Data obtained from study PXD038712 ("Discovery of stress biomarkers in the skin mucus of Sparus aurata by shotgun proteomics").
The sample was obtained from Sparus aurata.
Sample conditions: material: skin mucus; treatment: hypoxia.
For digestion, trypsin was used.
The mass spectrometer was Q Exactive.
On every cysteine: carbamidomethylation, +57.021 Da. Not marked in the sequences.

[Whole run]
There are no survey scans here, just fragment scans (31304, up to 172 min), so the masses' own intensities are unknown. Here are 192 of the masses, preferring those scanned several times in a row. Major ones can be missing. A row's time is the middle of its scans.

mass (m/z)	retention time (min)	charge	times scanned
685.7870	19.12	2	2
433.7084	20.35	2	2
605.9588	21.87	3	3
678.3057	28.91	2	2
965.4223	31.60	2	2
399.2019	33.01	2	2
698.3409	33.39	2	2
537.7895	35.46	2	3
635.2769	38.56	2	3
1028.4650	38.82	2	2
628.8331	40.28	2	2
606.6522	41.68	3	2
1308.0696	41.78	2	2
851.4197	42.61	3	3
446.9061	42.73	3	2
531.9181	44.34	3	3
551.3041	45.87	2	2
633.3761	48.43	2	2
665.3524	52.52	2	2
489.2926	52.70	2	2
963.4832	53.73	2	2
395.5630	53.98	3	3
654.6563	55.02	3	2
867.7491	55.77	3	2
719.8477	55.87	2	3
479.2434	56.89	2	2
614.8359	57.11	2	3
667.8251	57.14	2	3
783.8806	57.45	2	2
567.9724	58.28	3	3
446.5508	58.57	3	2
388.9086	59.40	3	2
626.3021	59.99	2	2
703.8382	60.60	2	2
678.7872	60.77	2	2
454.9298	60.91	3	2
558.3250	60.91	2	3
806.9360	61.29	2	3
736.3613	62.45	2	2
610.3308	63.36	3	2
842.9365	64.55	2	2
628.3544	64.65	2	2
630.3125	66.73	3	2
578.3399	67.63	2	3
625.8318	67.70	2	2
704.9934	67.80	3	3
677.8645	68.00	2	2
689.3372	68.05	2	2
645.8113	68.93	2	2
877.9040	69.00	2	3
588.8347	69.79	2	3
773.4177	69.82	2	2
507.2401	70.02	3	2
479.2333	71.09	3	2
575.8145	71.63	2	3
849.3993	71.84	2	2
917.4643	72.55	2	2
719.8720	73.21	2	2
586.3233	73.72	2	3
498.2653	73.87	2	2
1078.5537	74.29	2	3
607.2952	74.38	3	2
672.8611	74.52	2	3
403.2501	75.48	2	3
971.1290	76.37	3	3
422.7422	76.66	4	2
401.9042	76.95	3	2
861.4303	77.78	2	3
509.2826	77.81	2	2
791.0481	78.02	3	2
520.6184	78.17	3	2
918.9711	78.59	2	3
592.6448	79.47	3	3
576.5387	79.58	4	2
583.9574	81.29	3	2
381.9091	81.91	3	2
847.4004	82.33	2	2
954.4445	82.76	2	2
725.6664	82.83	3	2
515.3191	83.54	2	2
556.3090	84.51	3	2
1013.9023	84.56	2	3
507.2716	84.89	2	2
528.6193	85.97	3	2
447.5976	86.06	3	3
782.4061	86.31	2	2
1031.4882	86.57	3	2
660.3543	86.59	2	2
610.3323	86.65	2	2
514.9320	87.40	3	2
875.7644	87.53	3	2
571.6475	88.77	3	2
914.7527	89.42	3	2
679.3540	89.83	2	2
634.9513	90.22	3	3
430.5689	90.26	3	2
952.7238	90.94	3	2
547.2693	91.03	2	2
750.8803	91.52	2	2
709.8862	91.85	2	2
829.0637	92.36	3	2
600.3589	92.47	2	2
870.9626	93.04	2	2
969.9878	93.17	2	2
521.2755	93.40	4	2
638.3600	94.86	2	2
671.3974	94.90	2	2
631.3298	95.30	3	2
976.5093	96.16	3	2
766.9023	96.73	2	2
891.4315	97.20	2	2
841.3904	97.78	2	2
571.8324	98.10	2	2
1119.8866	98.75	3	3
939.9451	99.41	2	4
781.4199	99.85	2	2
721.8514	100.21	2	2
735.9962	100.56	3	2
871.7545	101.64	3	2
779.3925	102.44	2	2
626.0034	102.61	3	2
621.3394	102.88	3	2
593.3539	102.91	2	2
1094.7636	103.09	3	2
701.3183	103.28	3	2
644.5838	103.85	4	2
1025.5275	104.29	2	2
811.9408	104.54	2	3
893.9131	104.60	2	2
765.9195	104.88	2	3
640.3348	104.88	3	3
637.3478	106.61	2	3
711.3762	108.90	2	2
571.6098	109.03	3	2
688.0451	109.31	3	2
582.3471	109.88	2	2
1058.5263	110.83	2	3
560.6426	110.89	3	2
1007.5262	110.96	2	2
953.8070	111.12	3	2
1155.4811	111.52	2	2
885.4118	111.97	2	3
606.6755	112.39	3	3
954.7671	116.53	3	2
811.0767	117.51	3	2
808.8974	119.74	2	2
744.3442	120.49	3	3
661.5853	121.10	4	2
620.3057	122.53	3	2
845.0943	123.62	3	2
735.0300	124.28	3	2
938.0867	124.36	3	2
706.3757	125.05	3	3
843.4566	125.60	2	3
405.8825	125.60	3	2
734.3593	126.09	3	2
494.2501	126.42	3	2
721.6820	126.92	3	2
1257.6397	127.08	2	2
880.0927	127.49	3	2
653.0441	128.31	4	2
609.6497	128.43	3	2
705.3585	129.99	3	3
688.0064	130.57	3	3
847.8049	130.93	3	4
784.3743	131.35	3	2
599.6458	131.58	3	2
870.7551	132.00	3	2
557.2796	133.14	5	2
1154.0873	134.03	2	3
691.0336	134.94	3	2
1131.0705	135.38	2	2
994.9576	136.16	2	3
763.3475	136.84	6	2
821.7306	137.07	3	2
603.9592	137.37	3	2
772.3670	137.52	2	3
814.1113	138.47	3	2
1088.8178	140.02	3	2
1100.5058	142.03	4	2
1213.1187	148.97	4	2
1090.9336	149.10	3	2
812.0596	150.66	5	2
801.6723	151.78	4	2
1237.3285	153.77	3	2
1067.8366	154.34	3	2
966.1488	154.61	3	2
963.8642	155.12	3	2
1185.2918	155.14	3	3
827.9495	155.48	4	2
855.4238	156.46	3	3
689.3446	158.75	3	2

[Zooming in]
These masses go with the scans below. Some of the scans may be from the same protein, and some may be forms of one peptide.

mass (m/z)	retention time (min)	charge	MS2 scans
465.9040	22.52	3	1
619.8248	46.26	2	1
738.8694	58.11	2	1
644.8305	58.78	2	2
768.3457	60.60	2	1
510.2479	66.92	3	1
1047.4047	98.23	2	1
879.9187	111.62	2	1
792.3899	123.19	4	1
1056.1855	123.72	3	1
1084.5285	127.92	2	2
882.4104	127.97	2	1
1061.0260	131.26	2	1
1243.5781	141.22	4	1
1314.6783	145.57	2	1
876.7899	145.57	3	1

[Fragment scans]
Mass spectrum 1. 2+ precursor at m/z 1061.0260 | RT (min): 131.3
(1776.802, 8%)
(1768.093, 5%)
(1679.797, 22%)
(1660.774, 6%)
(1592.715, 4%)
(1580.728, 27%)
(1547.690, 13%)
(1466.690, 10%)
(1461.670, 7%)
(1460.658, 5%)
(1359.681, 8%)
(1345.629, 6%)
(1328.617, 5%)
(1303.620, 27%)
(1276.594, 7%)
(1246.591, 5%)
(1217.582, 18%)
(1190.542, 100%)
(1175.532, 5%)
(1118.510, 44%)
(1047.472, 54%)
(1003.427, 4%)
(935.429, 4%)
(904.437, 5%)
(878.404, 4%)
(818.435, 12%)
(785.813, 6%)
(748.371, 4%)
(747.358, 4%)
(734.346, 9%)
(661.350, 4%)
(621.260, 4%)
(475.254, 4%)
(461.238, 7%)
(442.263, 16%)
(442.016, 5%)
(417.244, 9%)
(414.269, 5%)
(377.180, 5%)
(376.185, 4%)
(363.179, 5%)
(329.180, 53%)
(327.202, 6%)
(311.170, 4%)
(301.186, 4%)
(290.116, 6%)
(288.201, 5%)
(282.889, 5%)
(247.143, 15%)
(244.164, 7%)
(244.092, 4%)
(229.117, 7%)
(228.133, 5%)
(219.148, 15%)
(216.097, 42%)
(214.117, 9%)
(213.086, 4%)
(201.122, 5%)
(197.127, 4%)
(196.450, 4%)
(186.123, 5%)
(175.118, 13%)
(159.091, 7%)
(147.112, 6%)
ID: TNLIVNYLPQSMSQDELR (90%)
Identified fragments: y1 = 175.12 | y2 = 288.20 | y3 = 417.24 | y6 = 747.36 | y7 = 878.40 | y10 = 1190.54 | y11 = 1303.62 | y12 = 1466.69 | y13 = 1580.73 | y14 = 1679.80 | b2 = 216.10 | b3 = 329.18 | b4 = 442.26 | b7 = 818.44 | b3-H2O = 311.17 | a3 = 301.19 | a4 = 414.27 | internal VN-CO = 186.12 | internal VN = 214.12 | internal NL = 228.13 | internal QD = 244.09 | internal IVN = 327.20 | internal VNY = 377.18

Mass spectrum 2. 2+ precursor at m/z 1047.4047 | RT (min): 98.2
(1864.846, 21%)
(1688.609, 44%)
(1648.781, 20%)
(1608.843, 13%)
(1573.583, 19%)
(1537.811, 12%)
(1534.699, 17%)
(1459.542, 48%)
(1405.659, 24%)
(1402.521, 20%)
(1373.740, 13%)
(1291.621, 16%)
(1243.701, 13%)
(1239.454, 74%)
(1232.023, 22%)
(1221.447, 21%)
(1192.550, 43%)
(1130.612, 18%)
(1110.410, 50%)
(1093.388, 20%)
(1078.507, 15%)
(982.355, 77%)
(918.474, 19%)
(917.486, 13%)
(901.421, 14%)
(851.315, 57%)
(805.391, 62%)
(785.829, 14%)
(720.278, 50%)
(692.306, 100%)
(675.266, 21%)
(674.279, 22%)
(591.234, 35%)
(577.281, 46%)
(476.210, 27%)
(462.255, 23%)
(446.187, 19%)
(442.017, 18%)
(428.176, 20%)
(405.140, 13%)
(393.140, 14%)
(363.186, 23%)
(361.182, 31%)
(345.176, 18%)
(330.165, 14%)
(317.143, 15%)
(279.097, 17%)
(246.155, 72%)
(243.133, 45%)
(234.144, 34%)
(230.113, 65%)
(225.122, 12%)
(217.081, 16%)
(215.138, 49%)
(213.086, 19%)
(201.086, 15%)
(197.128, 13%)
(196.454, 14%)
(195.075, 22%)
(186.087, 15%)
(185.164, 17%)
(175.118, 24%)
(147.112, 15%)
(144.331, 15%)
ID: ELYDNGYEQMMEDDDAR (99%)
Identified fragments: y1 = 175.12 | y2 = 246.16 | y3 = 361.18 | y4 = 476.21 | y5 = 591.23 | y6 = 720.28 | y7 = 851.32 | y8 = 982.36 | y9 = 1110.41 | y10 = 1239.45 | y11 = 1402.52 | y12 = 1459.54 | y13 = 1573.58 | y14 = 1688.61 | b2 = 243.13 | y9-NH3 = 1093.39 | y10-H2O = 1221.45 | b2-H2O = 225.12 | b6-H2O = 674.28 | a2 = 215.14 | internal YD = 279.10 | internal YDN = 393.14

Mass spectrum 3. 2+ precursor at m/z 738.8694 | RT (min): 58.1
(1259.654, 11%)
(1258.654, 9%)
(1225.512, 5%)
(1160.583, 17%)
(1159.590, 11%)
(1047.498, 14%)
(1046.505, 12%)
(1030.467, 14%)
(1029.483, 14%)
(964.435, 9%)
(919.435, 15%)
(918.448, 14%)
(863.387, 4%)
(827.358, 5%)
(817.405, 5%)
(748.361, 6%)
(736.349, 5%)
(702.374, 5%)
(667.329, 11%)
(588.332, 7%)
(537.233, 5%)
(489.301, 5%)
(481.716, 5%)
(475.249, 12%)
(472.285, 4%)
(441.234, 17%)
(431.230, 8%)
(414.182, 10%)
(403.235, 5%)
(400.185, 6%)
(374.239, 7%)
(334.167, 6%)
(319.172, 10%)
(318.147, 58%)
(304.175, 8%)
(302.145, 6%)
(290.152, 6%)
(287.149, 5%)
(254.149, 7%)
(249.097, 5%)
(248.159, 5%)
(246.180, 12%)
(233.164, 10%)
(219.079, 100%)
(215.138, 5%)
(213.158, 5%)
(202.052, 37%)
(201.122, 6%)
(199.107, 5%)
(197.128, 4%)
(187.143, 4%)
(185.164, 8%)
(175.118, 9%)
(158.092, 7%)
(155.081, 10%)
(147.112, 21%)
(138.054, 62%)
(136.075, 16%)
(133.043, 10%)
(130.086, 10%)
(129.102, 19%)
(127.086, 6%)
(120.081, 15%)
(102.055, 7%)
ID: no peptide assigned
Some peaks fit a peptide that may have been co-isolated: FRHPECYTCTDCDVNLK, charge 3, m/z 738.98; its peaks: y1 = 147.11 | b2 = 304.18 | y3 = 374.24 | b3 = 441.23 | y5 = 588.33 | b5 = 667.33 | y6 = 748.36 | b6 = 827.36 | y7 = 863.39 | y8 = 964.44 | y10 = 1225.51

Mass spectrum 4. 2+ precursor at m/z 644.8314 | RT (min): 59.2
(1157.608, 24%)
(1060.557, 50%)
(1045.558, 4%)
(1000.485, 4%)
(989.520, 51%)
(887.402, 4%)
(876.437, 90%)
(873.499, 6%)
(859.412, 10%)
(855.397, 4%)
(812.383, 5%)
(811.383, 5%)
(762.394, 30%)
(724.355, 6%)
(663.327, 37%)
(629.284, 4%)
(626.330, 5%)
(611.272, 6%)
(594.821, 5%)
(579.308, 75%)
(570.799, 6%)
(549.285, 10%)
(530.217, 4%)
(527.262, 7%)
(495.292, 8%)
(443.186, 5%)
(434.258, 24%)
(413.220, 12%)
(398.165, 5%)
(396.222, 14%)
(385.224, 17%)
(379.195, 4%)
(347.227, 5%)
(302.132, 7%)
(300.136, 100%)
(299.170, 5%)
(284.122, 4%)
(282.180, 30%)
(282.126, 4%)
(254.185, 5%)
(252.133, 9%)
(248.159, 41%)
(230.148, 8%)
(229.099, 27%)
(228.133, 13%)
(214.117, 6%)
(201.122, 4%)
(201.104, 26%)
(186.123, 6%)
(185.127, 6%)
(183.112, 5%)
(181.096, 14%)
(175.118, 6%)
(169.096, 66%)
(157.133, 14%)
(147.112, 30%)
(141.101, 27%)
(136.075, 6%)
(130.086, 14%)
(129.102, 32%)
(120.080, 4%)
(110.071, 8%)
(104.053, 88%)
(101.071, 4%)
ID: MPAINVNDSVTK (99%)
Identified fragments: y1 = 147.11 | y2 = 248.16 | y3 = 347.23 | y4 = 434.26 | y5 = 549.29 | y6 = 663.33 | y7 = 762.39 | y8 = 876.44 | y9 = 989.52 | y10 = 1060.56 | y11 = 1157.61 | y11(2+) = 579.31 | b2 = 229.10 | b3 = 300.14 | b4 = 413.22 | b5 = 527.26 | b6 = 626.33 | b8 = 855.40 | y1-H2O = 129.10 | y1-NH3 = 130.09 | y2-H2O = 230.15 | y8-NH3 = 859.41 | y11-NH3(2+) = 570.80 | b3-H2O = 282.13 | a2 = 201.10 | a4 = 385.22 | internal PA-CO = 141.10 | internal AI-CO = 157.13 | internal PA = 169.10 | internal VT-H2O = 183.11 | internal AI = 185.13 | internal NV-CO = 186.12 | internal VT = 201.12 | internal NV = 214.12 | internal IN = 228.13 | internal PAI = 282.18 | internal DSV-H2O = 284.12 | internal AIN = 299.17 | internal DSV = 302.13 | internal PAIN = 396.22 | internal NVND = 443.19 | internal PAINV = 495.29 | imm M = 104.05

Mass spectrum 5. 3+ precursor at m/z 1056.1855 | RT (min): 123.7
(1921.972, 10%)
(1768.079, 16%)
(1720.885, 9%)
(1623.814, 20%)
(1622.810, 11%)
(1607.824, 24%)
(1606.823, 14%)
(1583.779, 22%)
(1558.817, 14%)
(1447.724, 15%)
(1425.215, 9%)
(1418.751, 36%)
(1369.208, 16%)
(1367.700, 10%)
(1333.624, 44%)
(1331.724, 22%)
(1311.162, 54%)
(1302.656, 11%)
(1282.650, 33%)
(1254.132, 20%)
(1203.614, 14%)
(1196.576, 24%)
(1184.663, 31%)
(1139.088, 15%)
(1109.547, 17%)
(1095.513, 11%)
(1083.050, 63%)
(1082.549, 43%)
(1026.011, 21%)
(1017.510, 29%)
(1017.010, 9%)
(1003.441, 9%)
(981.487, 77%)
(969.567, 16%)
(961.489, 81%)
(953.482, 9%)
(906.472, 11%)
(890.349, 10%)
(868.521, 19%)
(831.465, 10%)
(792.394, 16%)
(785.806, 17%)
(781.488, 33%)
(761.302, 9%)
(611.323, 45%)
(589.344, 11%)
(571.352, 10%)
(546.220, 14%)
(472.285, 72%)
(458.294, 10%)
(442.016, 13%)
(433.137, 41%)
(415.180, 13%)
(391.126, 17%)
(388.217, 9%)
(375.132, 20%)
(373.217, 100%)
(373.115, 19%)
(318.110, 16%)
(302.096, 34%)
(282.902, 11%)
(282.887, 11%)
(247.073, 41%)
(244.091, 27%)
ID: MDADLGGTEILEPLQHIHSQPCIPNQPR (99%)
Identified fragments: y5 = 611.32 | y8 = 981.49 | y9 = 1109.55 | y10 = 1196.58 | y11 = 1333.62 | y13(2+) = 792.39 | y16 = 1921.97 | y16(2+) = 961.49 | y17(2+) = 1026.01 | y18(2+) = 1082.55 | y19(2+) = 1139.09 | y20(2+) = 1203.61 | y21(2+) = 1254.13 | y22(2+) = 1282.65 | y23(2+) = 1311.16 | y24(2+) = 1367.70 | y25(2+) = 1425.22 | b2 = 247.07 | b3 = 318.11 | b4 = 433.14 | b5 = 546.22 | b8 = 761.30 | b9 = 890.35 | b10 = 1003.44 | y17-H2O(2+) = 1017.01 | y23-NH3(2+) = 1302.66 | internal DAD = 302.10 | internal DADL = 415.18 | internal PLQHI = 589.34 | y18(2+) isotope = 1083.05

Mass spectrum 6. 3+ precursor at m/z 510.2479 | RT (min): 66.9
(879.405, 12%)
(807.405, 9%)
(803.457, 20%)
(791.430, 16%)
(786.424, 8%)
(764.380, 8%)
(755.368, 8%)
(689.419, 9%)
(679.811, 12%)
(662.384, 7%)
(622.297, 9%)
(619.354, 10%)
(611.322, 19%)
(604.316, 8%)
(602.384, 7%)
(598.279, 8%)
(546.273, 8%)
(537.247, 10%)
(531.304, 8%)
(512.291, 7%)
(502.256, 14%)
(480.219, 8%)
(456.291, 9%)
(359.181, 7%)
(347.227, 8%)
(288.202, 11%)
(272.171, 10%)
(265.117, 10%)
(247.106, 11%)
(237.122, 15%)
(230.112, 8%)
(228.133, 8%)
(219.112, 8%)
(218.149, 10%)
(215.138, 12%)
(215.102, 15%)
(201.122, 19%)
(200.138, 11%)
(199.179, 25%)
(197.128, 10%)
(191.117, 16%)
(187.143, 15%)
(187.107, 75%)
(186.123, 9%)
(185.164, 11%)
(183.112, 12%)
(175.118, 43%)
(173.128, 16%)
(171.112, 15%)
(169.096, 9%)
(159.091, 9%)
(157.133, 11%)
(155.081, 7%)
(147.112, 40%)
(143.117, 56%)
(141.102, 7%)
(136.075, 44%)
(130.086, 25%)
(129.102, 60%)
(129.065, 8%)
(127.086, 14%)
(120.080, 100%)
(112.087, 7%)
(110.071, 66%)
ID: AVDGLGHDAFHYAR (99%)
Identified fragments: y1 = 175.12 | y4 = 546.27 | y6 = 764.38 | y7 = 879.41 | y9(2+) = 537.25 | y11(2+) = 622.30 | y12(2+) = 679.81 | b2 = 171.11 | a2 = 143.12 | internal GLG = 228.13 | imm H = 110.07 | imm R-NH3 = 112.09 | imm F = 120.08 | imm Y = 136.08
Further peaks fit a co-eluting peptide: DVNSAIASIK, charge 2, m/z 509.28; its peaks: y1 = 147.11 | b2 = 215.10 | y3 = 347.23 | y6 = 602.38 | y7 = 689.42 | y8 = 803.46

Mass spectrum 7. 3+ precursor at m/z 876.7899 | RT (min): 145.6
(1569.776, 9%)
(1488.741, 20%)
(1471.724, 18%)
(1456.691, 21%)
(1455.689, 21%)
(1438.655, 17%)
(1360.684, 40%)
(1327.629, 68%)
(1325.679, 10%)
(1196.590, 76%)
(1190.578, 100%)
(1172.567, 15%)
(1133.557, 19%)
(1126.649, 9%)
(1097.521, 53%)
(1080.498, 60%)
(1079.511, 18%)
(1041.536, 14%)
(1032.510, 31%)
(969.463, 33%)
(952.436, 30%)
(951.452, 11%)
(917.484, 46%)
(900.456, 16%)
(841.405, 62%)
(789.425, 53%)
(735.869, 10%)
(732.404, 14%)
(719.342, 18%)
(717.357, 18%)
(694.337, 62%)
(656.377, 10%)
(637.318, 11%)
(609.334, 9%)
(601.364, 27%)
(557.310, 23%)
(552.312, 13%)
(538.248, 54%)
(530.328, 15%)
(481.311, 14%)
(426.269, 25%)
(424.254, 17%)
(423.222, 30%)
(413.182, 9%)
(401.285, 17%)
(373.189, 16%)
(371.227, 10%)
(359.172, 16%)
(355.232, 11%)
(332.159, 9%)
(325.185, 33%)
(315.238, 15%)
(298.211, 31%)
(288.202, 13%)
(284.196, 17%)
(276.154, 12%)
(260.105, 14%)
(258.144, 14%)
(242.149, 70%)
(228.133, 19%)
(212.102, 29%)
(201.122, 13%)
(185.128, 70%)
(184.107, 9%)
ID: GLLSSQMPNLVQGIGTDQGMAEILR (99%)
Identified fragments: y2 = 288.20 | y3 = 401.29 | y4 = 530.33 | y5 = 601.36 | y6 = 732.40 | y7 = 789.43 | y8 = 917.48 | y9 = 1032.51 | y10 = 1133.56 | y11 = 1190.58 | y13 = 1360.68 | y14 = 1488.74 | b3 = 284.20 | b4 = 371.23 | b7 = 717.36 | b10 = 1041.54 | b13 = 1325.68 | y8-NH3 = 900.46 | y11-H2O = 1172.57 | y14-NH3 = 1471.72 | y14-H2O(2+) = 735.87 | internal GIG = 228.13 | internal GMA = 260.11 | internal PNL = 325.19 | internal PNLV = 424.25 | internal PNLVQ = 552.31 | internal PNLVQG = 609.33

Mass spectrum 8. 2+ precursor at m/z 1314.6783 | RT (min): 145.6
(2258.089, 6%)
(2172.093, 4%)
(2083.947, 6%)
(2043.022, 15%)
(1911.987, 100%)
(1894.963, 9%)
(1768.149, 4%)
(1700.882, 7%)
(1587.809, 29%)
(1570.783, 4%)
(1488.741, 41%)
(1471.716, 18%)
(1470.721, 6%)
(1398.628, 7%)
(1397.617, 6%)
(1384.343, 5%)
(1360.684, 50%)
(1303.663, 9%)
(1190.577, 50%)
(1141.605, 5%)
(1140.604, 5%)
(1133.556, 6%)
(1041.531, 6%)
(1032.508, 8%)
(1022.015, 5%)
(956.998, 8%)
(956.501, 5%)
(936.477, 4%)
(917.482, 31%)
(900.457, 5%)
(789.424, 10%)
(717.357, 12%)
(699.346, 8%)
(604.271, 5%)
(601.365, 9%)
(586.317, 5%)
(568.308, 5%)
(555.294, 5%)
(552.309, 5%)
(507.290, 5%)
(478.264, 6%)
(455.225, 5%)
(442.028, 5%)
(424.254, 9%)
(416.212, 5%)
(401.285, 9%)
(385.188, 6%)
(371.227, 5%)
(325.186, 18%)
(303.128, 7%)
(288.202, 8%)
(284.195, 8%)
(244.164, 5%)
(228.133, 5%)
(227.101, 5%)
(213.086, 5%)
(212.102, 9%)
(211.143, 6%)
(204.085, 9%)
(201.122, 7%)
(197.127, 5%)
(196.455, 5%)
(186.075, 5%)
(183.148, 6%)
Same neutral mass as scan 7, in a different charge state and at about the same time. The peaks in common include scan 7's y5, y7, y8, y9, y10, y11, y13 and y14.
ID: GLLSSQMPNLVQGIGTDQGMAEILR (99%)
Identified fragments: y2 = 288.20 | y3 = 401.29 | y5 = 601.37 | y7 = 789.42 | y8 = 917.48 | y9 = 1032.51 | y10 = 1133.56 | y11 = 1190.58 | y12 = 1303.66 | y13 = 1360.68 | y14 = 1488.74 | y15 = 1587.81 | y16 = 1700.88 | y18 = 1911.99 | y18(2+) = 956.50 | y19 = 2043.02 | y19(2+) = 1022.02 | b3 = 284.20 | b4 = 371.23 | b6 = 586.32 | b7 = 717.36 | b10 = 1041.53 | b11 = 1140.60 | y8-NH3 = 900.46 | y14-H2O = 1470.72 | y14-NH3 = 1471.72 | y15-NH3 = 1570.78 | y18-NH3 = 1894.96 | b6-H2O = 568.31 | b7-H2O = 699.35 | internal LS = 201.12 | internal PN = 212.10 | internal NL = 228.13 | internal SSQ = 303.13 | internal PNL = 325.19 | internal LSSQ = 416.21 | internal PNLV = 424.25 | internal PNLVQ = 552.31 | y18(2+) isotope = 957.00 | b11 isotope = 1141.61

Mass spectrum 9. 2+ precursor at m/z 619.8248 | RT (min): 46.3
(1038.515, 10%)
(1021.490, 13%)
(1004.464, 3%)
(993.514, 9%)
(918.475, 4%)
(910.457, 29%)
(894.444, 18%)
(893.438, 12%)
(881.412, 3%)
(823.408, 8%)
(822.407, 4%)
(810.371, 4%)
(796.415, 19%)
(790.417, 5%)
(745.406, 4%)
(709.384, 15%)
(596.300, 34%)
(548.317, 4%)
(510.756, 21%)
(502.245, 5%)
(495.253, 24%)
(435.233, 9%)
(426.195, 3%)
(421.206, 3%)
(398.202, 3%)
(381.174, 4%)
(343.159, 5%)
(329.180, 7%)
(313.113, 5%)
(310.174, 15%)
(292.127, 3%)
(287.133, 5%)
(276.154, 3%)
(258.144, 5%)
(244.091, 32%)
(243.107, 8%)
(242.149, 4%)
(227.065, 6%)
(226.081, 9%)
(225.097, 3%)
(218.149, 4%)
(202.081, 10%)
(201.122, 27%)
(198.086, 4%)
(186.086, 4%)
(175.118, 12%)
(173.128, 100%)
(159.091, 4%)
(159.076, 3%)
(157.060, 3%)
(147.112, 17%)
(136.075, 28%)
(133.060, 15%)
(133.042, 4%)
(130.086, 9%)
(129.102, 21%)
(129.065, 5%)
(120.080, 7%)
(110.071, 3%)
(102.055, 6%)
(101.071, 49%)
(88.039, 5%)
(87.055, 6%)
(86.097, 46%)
ID: SLQNSLTGQYK (99%)
Identified fragments: y1 = 147.11 | y2 = 310.17 | y4 = 495.25 | y5 = 596.30 | y6 = 709.38 | y7 = 796.42 | y8 = 910.46 | y9 = 1038.52 | b2 = 201.12 | b3 = 329.18 | y1-H2O = 129.10 | y1-NH3 = 130.09 | y3-NH3 = 421.21 | y8-NH3 = 893.44 | y9-NH3 = 1021.49 | y9-H2O(2+) = 510.76 | b4-NH3 = 426.20 | a2 = 173.13 | internal TG = 159.08 | internal GQ = 186.09 | internal NS = 202.08 | internal LQ = 242.15 | internal QN = 243.11 | internal TGQ = 287.13 | internal QY = 292.13 | imm L/I = 86.10 | imm N = 87.06 | imm Q = 101.07 | imm Y = 136.08

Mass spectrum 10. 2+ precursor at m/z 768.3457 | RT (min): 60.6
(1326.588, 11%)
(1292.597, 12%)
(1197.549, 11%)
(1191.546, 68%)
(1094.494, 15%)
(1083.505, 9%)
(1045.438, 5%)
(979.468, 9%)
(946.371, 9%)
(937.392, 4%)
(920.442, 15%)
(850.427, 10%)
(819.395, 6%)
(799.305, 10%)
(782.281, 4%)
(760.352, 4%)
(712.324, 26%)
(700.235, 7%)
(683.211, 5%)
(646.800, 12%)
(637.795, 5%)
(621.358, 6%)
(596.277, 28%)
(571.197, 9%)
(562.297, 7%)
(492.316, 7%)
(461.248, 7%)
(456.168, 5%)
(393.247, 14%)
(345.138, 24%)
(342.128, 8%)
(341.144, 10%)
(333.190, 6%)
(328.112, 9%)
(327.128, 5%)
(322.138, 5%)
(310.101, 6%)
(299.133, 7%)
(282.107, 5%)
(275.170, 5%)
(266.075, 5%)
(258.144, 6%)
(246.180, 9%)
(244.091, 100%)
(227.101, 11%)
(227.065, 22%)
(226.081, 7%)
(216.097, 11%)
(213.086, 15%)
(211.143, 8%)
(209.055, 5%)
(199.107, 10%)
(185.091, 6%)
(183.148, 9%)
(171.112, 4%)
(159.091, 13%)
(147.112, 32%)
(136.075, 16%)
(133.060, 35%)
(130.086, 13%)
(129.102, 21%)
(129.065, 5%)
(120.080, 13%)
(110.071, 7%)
ID: DQTPDENDEVFVK (99%)
Identified fragments: y1 = 147.11 | y2 = 246.18 | y3 = 393.25 | y4 = 492.32 | y5 = 621.36 | y7 = 850.43 | y8 = 979.47 | y9 = 1094.49 | y10 = 1191.55 | y10(2+) = 596.28 | y11 = 1292.60 | y11(2+) = 646.80 | b2 = 244.09 | b3 = 345.14 | y1-H2O = 129.10 | y1-NH3 = 130.09 | y11-H2O(2+) = 637.80 | b2-H2O = 226.08 | b2-NH3 = 227.07 | b3-H2O = 327.13 | b3-NH3 = 328.11 | a2 = 216.10 | internal TP-CO = 171.11 | internal PD-CO = 185.09 | internal TP = 199.11 | internal PD = 213.09 | internal PDE = 342.13 | internal PDEN = 456.17 | internal PDEND = 571.20 | internal PDENDE = 700.24 | imm F = 120.08
Further peaks fit a co-eluting peptide: LPENYTQETWQK, charge 2, m/z 768.88; its peaks: b2 = 211.14 | y2 = 275.17 | y3 = 461.25 | y4 = 562.30 | y6 = 819.40 | y7 = 920.44 | y8 = 1083.51 | y9 = 1197.55 | y10 = 1326.59

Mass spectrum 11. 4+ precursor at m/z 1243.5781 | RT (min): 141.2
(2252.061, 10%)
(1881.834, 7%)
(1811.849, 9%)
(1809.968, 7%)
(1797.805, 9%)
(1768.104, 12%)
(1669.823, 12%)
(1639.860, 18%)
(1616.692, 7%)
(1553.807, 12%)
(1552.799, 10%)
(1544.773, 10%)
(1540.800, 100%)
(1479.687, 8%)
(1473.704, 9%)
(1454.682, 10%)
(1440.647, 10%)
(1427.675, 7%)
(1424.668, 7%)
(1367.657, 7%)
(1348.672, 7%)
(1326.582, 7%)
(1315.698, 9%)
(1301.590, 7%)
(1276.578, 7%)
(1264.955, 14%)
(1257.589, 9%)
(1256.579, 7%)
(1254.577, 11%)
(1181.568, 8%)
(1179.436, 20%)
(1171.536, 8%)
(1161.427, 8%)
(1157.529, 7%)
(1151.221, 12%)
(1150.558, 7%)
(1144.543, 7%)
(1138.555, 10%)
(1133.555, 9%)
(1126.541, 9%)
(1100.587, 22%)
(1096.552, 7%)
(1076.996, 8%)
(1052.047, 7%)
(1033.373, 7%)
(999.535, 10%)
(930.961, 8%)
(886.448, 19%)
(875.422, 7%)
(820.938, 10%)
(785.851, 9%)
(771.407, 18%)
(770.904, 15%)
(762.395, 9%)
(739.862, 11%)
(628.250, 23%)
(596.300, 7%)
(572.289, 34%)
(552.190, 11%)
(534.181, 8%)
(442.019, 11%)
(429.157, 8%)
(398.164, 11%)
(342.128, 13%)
ID: no peptide assigned

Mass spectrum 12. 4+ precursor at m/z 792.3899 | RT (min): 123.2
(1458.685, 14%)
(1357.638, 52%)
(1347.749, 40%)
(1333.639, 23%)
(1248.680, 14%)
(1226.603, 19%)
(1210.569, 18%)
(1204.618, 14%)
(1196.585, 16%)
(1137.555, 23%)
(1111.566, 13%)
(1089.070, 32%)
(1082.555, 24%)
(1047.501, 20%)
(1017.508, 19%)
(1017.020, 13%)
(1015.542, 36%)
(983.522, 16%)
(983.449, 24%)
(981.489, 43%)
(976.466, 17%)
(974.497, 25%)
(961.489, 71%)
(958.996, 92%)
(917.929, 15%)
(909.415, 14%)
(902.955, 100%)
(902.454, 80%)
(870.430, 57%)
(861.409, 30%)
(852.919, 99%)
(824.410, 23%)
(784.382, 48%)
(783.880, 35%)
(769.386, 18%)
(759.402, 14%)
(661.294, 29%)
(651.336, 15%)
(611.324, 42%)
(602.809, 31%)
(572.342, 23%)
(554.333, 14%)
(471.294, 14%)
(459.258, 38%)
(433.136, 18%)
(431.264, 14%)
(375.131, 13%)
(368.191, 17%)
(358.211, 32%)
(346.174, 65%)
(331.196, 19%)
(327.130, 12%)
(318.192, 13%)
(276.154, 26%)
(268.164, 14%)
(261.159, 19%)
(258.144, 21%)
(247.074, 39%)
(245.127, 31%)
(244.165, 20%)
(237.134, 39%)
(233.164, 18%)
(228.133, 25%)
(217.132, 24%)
Same neutral mass as scan 5, at another charge. Shared peaks include scan 5's b2, b4, y5, y8, y10, y11, y16(2+) and y18(2+).
ID: MDADLGGTEILEPLQHIHSQPCIPNQPR (90%)
Identified fragments: y5 = 611.32 | y8 = 981.49 | y10 = 1196.59 | y11 = 1333.64 | y16(2+) = 961.49 | y18(2+) = 1082.56 | b2 = 247.07 | b4 = 433.14 | y13-NH3(2+) = 783.88 | y13-NH3(2+) isotope = 784.38
Further peaks fit a co-eluting peptide: TPFLLVGTQVDLREDSNTIEK, charge 3, m/z 792.42; its peaks: y2 = 276.15 | b3 = 346.17 | b4 = 459.26 | b5 = 572.34 | y10 = 1204.62

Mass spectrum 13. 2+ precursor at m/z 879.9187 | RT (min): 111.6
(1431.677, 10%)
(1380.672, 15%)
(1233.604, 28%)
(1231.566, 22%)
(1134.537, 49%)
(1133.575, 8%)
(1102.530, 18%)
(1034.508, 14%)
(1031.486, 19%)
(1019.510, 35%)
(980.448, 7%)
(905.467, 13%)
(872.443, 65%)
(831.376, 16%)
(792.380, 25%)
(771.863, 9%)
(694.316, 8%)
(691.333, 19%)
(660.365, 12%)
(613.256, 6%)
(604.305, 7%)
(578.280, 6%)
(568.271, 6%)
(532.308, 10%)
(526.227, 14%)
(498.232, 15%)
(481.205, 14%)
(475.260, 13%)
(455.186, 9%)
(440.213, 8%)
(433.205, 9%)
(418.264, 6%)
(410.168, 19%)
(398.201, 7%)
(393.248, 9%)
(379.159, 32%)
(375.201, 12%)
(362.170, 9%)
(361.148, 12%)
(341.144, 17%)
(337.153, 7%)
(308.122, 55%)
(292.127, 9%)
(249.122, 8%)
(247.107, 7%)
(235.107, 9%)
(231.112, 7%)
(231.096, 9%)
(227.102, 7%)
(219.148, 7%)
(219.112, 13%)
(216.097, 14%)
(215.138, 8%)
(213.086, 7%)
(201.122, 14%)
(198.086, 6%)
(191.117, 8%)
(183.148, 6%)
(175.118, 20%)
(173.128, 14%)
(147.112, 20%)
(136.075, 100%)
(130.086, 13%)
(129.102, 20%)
ID: SGYAFVDFPDQNSAIK (99%)
Identified fragments: y1 = 147.11 | y4 = 418.26 | y5 = 532.31 | y6 = 660.37 | y8 = 872.44 | y9 = 1019.51 | y10 = 1134.54 | y11 = 1233.60 | y12 = 1380.67 | b3 = 308.12 | b4 = 379.16 | b5 = 526.23 | y1-H2O = 129.10 | y1-NH3 = 130.09 | b4-H2O = 361.15 | a5 = 498.23 | internal AF-CO = 191.12 | internal PD = 213.09 | internal AF = 219.11 | internal YA = 235.11 | internal GYA = 292.13 | internal PDQ = 341.14 | internal FVD = 362.17 | internal AFVD = 433.21 | internal PDQN = 455.19 | internal PDQNSA = 613.26 | imm Y = 136.08

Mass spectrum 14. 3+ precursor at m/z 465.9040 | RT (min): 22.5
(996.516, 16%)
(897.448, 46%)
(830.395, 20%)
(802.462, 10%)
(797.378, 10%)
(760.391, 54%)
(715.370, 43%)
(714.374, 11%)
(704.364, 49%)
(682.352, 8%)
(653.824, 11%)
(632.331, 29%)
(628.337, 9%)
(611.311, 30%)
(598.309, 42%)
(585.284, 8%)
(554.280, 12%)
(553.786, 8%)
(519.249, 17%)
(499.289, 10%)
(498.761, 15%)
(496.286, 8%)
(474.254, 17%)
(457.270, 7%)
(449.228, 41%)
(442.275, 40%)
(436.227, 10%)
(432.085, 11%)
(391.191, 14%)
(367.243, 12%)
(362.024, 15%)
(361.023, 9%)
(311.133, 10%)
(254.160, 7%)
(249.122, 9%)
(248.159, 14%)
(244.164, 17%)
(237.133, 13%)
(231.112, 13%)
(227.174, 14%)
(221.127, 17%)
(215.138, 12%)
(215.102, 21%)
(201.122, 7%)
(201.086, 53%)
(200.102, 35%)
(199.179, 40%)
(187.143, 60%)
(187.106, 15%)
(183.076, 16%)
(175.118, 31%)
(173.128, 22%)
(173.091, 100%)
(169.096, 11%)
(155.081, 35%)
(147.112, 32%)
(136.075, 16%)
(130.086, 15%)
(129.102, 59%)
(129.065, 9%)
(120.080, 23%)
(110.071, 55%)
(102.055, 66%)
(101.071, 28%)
ID: AEAQVHQLQSER (99%)
Identified fragments: y1 = 175.12 | y3 = 391.19 | y4 = 519.25 | y5 = 632.33 | y6 = 760.39 | y7 = 897.45 | y7(2+) = 449.23 | y8 = 996.52 | y8(2+) = 498.76 | y10(2+) = 598.31 | b2 = 201.09 | y9-H2O(2+) = 553.79 | y9-NH3(2+) = 554.28 | y11-H2O(2+) = 653.82 | b2-H2O = 183.08 | a2 = 173.09 | internal AQVH = 436.23 | imm Q = 101.07 | imm E = 102.06 | imm H = 110.07

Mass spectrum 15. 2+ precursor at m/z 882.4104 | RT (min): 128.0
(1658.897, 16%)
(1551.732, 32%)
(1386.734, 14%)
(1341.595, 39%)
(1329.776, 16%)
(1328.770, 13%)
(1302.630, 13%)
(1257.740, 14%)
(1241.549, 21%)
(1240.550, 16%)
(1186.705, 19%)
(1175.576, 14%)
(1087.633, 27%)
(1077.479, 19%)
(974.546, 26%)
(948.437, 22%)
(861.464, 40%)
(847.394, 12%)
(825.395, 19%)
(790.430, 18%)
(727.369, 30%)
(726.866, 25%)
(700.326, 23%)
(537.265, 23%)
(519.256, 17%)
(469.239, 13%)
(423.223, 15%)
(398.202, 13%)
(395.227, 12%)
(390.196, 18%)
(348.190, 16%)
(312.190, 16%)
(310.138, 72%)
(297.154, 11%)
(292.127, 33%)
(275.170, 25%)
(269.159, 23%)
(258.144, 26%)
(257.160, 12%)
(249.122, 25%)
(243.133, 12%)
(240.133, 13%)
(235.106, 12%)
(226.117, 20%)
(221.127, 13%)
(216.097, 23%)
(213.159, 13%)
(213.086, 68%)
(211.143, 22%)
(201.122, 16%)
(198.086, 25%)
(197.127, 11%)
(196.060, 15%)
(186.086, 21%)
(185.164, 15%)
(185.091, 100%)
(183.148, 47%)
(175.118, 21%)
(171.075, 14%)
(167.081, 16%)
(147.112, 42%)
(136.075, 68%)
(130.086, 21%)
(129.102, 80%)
ID: DPPITYETFYFDQK (99%)
Identified fragments: y1 = 147.11 | y2 = 275.17 | y3 = 390.20 | y4 = 537.27 | y5 = 700.33 | y6 = 847.39 | y7 = 948.44 | y8 = 1077.48 | y9 = 1240.55 | y10 = 1341.60 | y12 = 1551.73 | b2 = 213.09 | b3 = 310.14 | b4 = 423.22 | y1-H2O = 129.10 | y1-NH3 = 130.09 | y2-H2O = 257.16 | y2-NH3 = 258.14 | y4-H2O = 519.26 | b3-H2O = 292.13 | a2 = 185.09 | a4 = 395.23 | internal PI-CO = 183.15 | internal PI = 211.14 | internal TF-CO = 221.13 | internal TF = 249.12 | internal PIT = 312.19 | imm Y = 136.08 | y9 isotope = 1241.55

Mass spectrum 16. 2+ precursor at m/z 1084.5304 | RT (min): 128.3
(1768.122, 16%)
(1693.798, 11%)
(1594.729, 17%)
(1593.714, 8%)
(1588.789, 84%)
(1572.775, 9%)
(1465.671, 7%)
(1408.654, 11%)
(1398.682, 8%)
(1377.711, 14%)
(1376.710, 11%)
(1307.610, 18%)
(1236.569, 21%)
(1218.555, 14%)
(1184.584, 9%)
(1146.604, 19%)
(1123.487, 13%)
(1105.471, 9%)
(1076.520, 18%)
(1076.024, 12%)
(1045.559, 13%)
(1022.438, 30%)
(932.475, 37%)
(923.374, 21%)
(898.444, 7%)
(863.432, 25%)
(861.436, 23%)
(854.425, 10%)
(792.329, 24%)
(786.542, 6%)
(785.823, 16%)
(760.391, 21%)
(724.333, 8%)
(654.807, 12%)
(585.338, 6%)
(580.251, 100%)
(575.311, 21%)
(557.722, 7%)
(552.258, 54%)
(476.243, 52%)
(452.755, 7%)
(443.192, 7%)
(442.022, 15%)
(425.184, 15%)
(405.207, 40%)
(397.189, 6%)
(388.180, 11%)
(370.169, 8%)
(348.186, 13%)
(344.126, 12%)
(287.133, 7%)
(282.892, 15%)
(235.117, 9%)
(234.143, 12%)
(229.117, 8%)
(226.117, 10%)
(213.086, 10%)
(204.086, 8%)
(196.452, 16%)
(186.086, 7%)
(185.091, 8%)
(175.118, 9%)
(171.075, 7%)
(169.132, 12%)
ID: no peptide assigned

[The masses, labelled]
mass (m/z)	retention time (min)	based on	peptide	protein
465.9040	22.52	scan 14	AEAQVHQLQSER	UACA
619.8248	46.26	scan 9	SLQNSLTGQYK	GPC1
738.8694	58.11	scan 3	unknown	-
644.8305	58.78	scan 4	MPAINVNDSVTK	AHCY
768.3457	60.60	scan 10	DQTPDENDEVFVK	IGF2BP2
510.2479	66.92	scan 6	AVDGLGHDAFHYAR	UACA
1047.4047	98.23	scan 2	ELYDNGYEQMMEDDDAR	ELAVL1
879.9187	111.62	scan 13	SGYAFVDFPDQNSAIK	IGF2BP2
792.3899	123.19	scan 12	MDADLGGTEILEPLQHIHSQPCIPNQPR	von Willebrand factor A domain-containing protein 5A-like (A0A671W736)
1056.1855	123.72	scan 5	MDADLGGTEILEPLQHIHSQPCIPNQPR	von Willebrand factor A domain-containing protein 5A-like (A0A671W736)
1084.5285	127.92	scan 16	unknown	-
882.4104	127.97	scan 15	DPPITYETFYFDQK	PRCP
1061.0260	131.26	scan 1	TNLIVNYLPQSMSQDELR	ELAVL1
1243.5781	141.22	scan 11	unknown	-
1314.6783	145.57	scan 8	GLLSSQMPNLVQGIGTDQGMAEILR	s100v2
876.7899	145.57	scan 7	GLLSSQMPNLVQGIGTDQGMAEILR	s100v2

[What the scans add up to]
- Scans 1 and 2: 2 peptides of ELAV-like protein (ELAVL1, A0A671TZX1). These scans cover residues 19-53 of its 348 residues.
- Scans 6 and 14: 2 peptides of Uveal autoantigen with coiled-coil domains and ankyrin repeats (UACA, A0A671TN14). These scans cover residues 243-256 and 774-785 of its 1409 residues.
- Scans 10 and 13: 2 peptides of Insulin-like growth factor 2 mRNA binding protein 2a (IGF2BP2, A0A671Z1L5). These scans cover residues 37-52 and 557-569 of its 610 residues.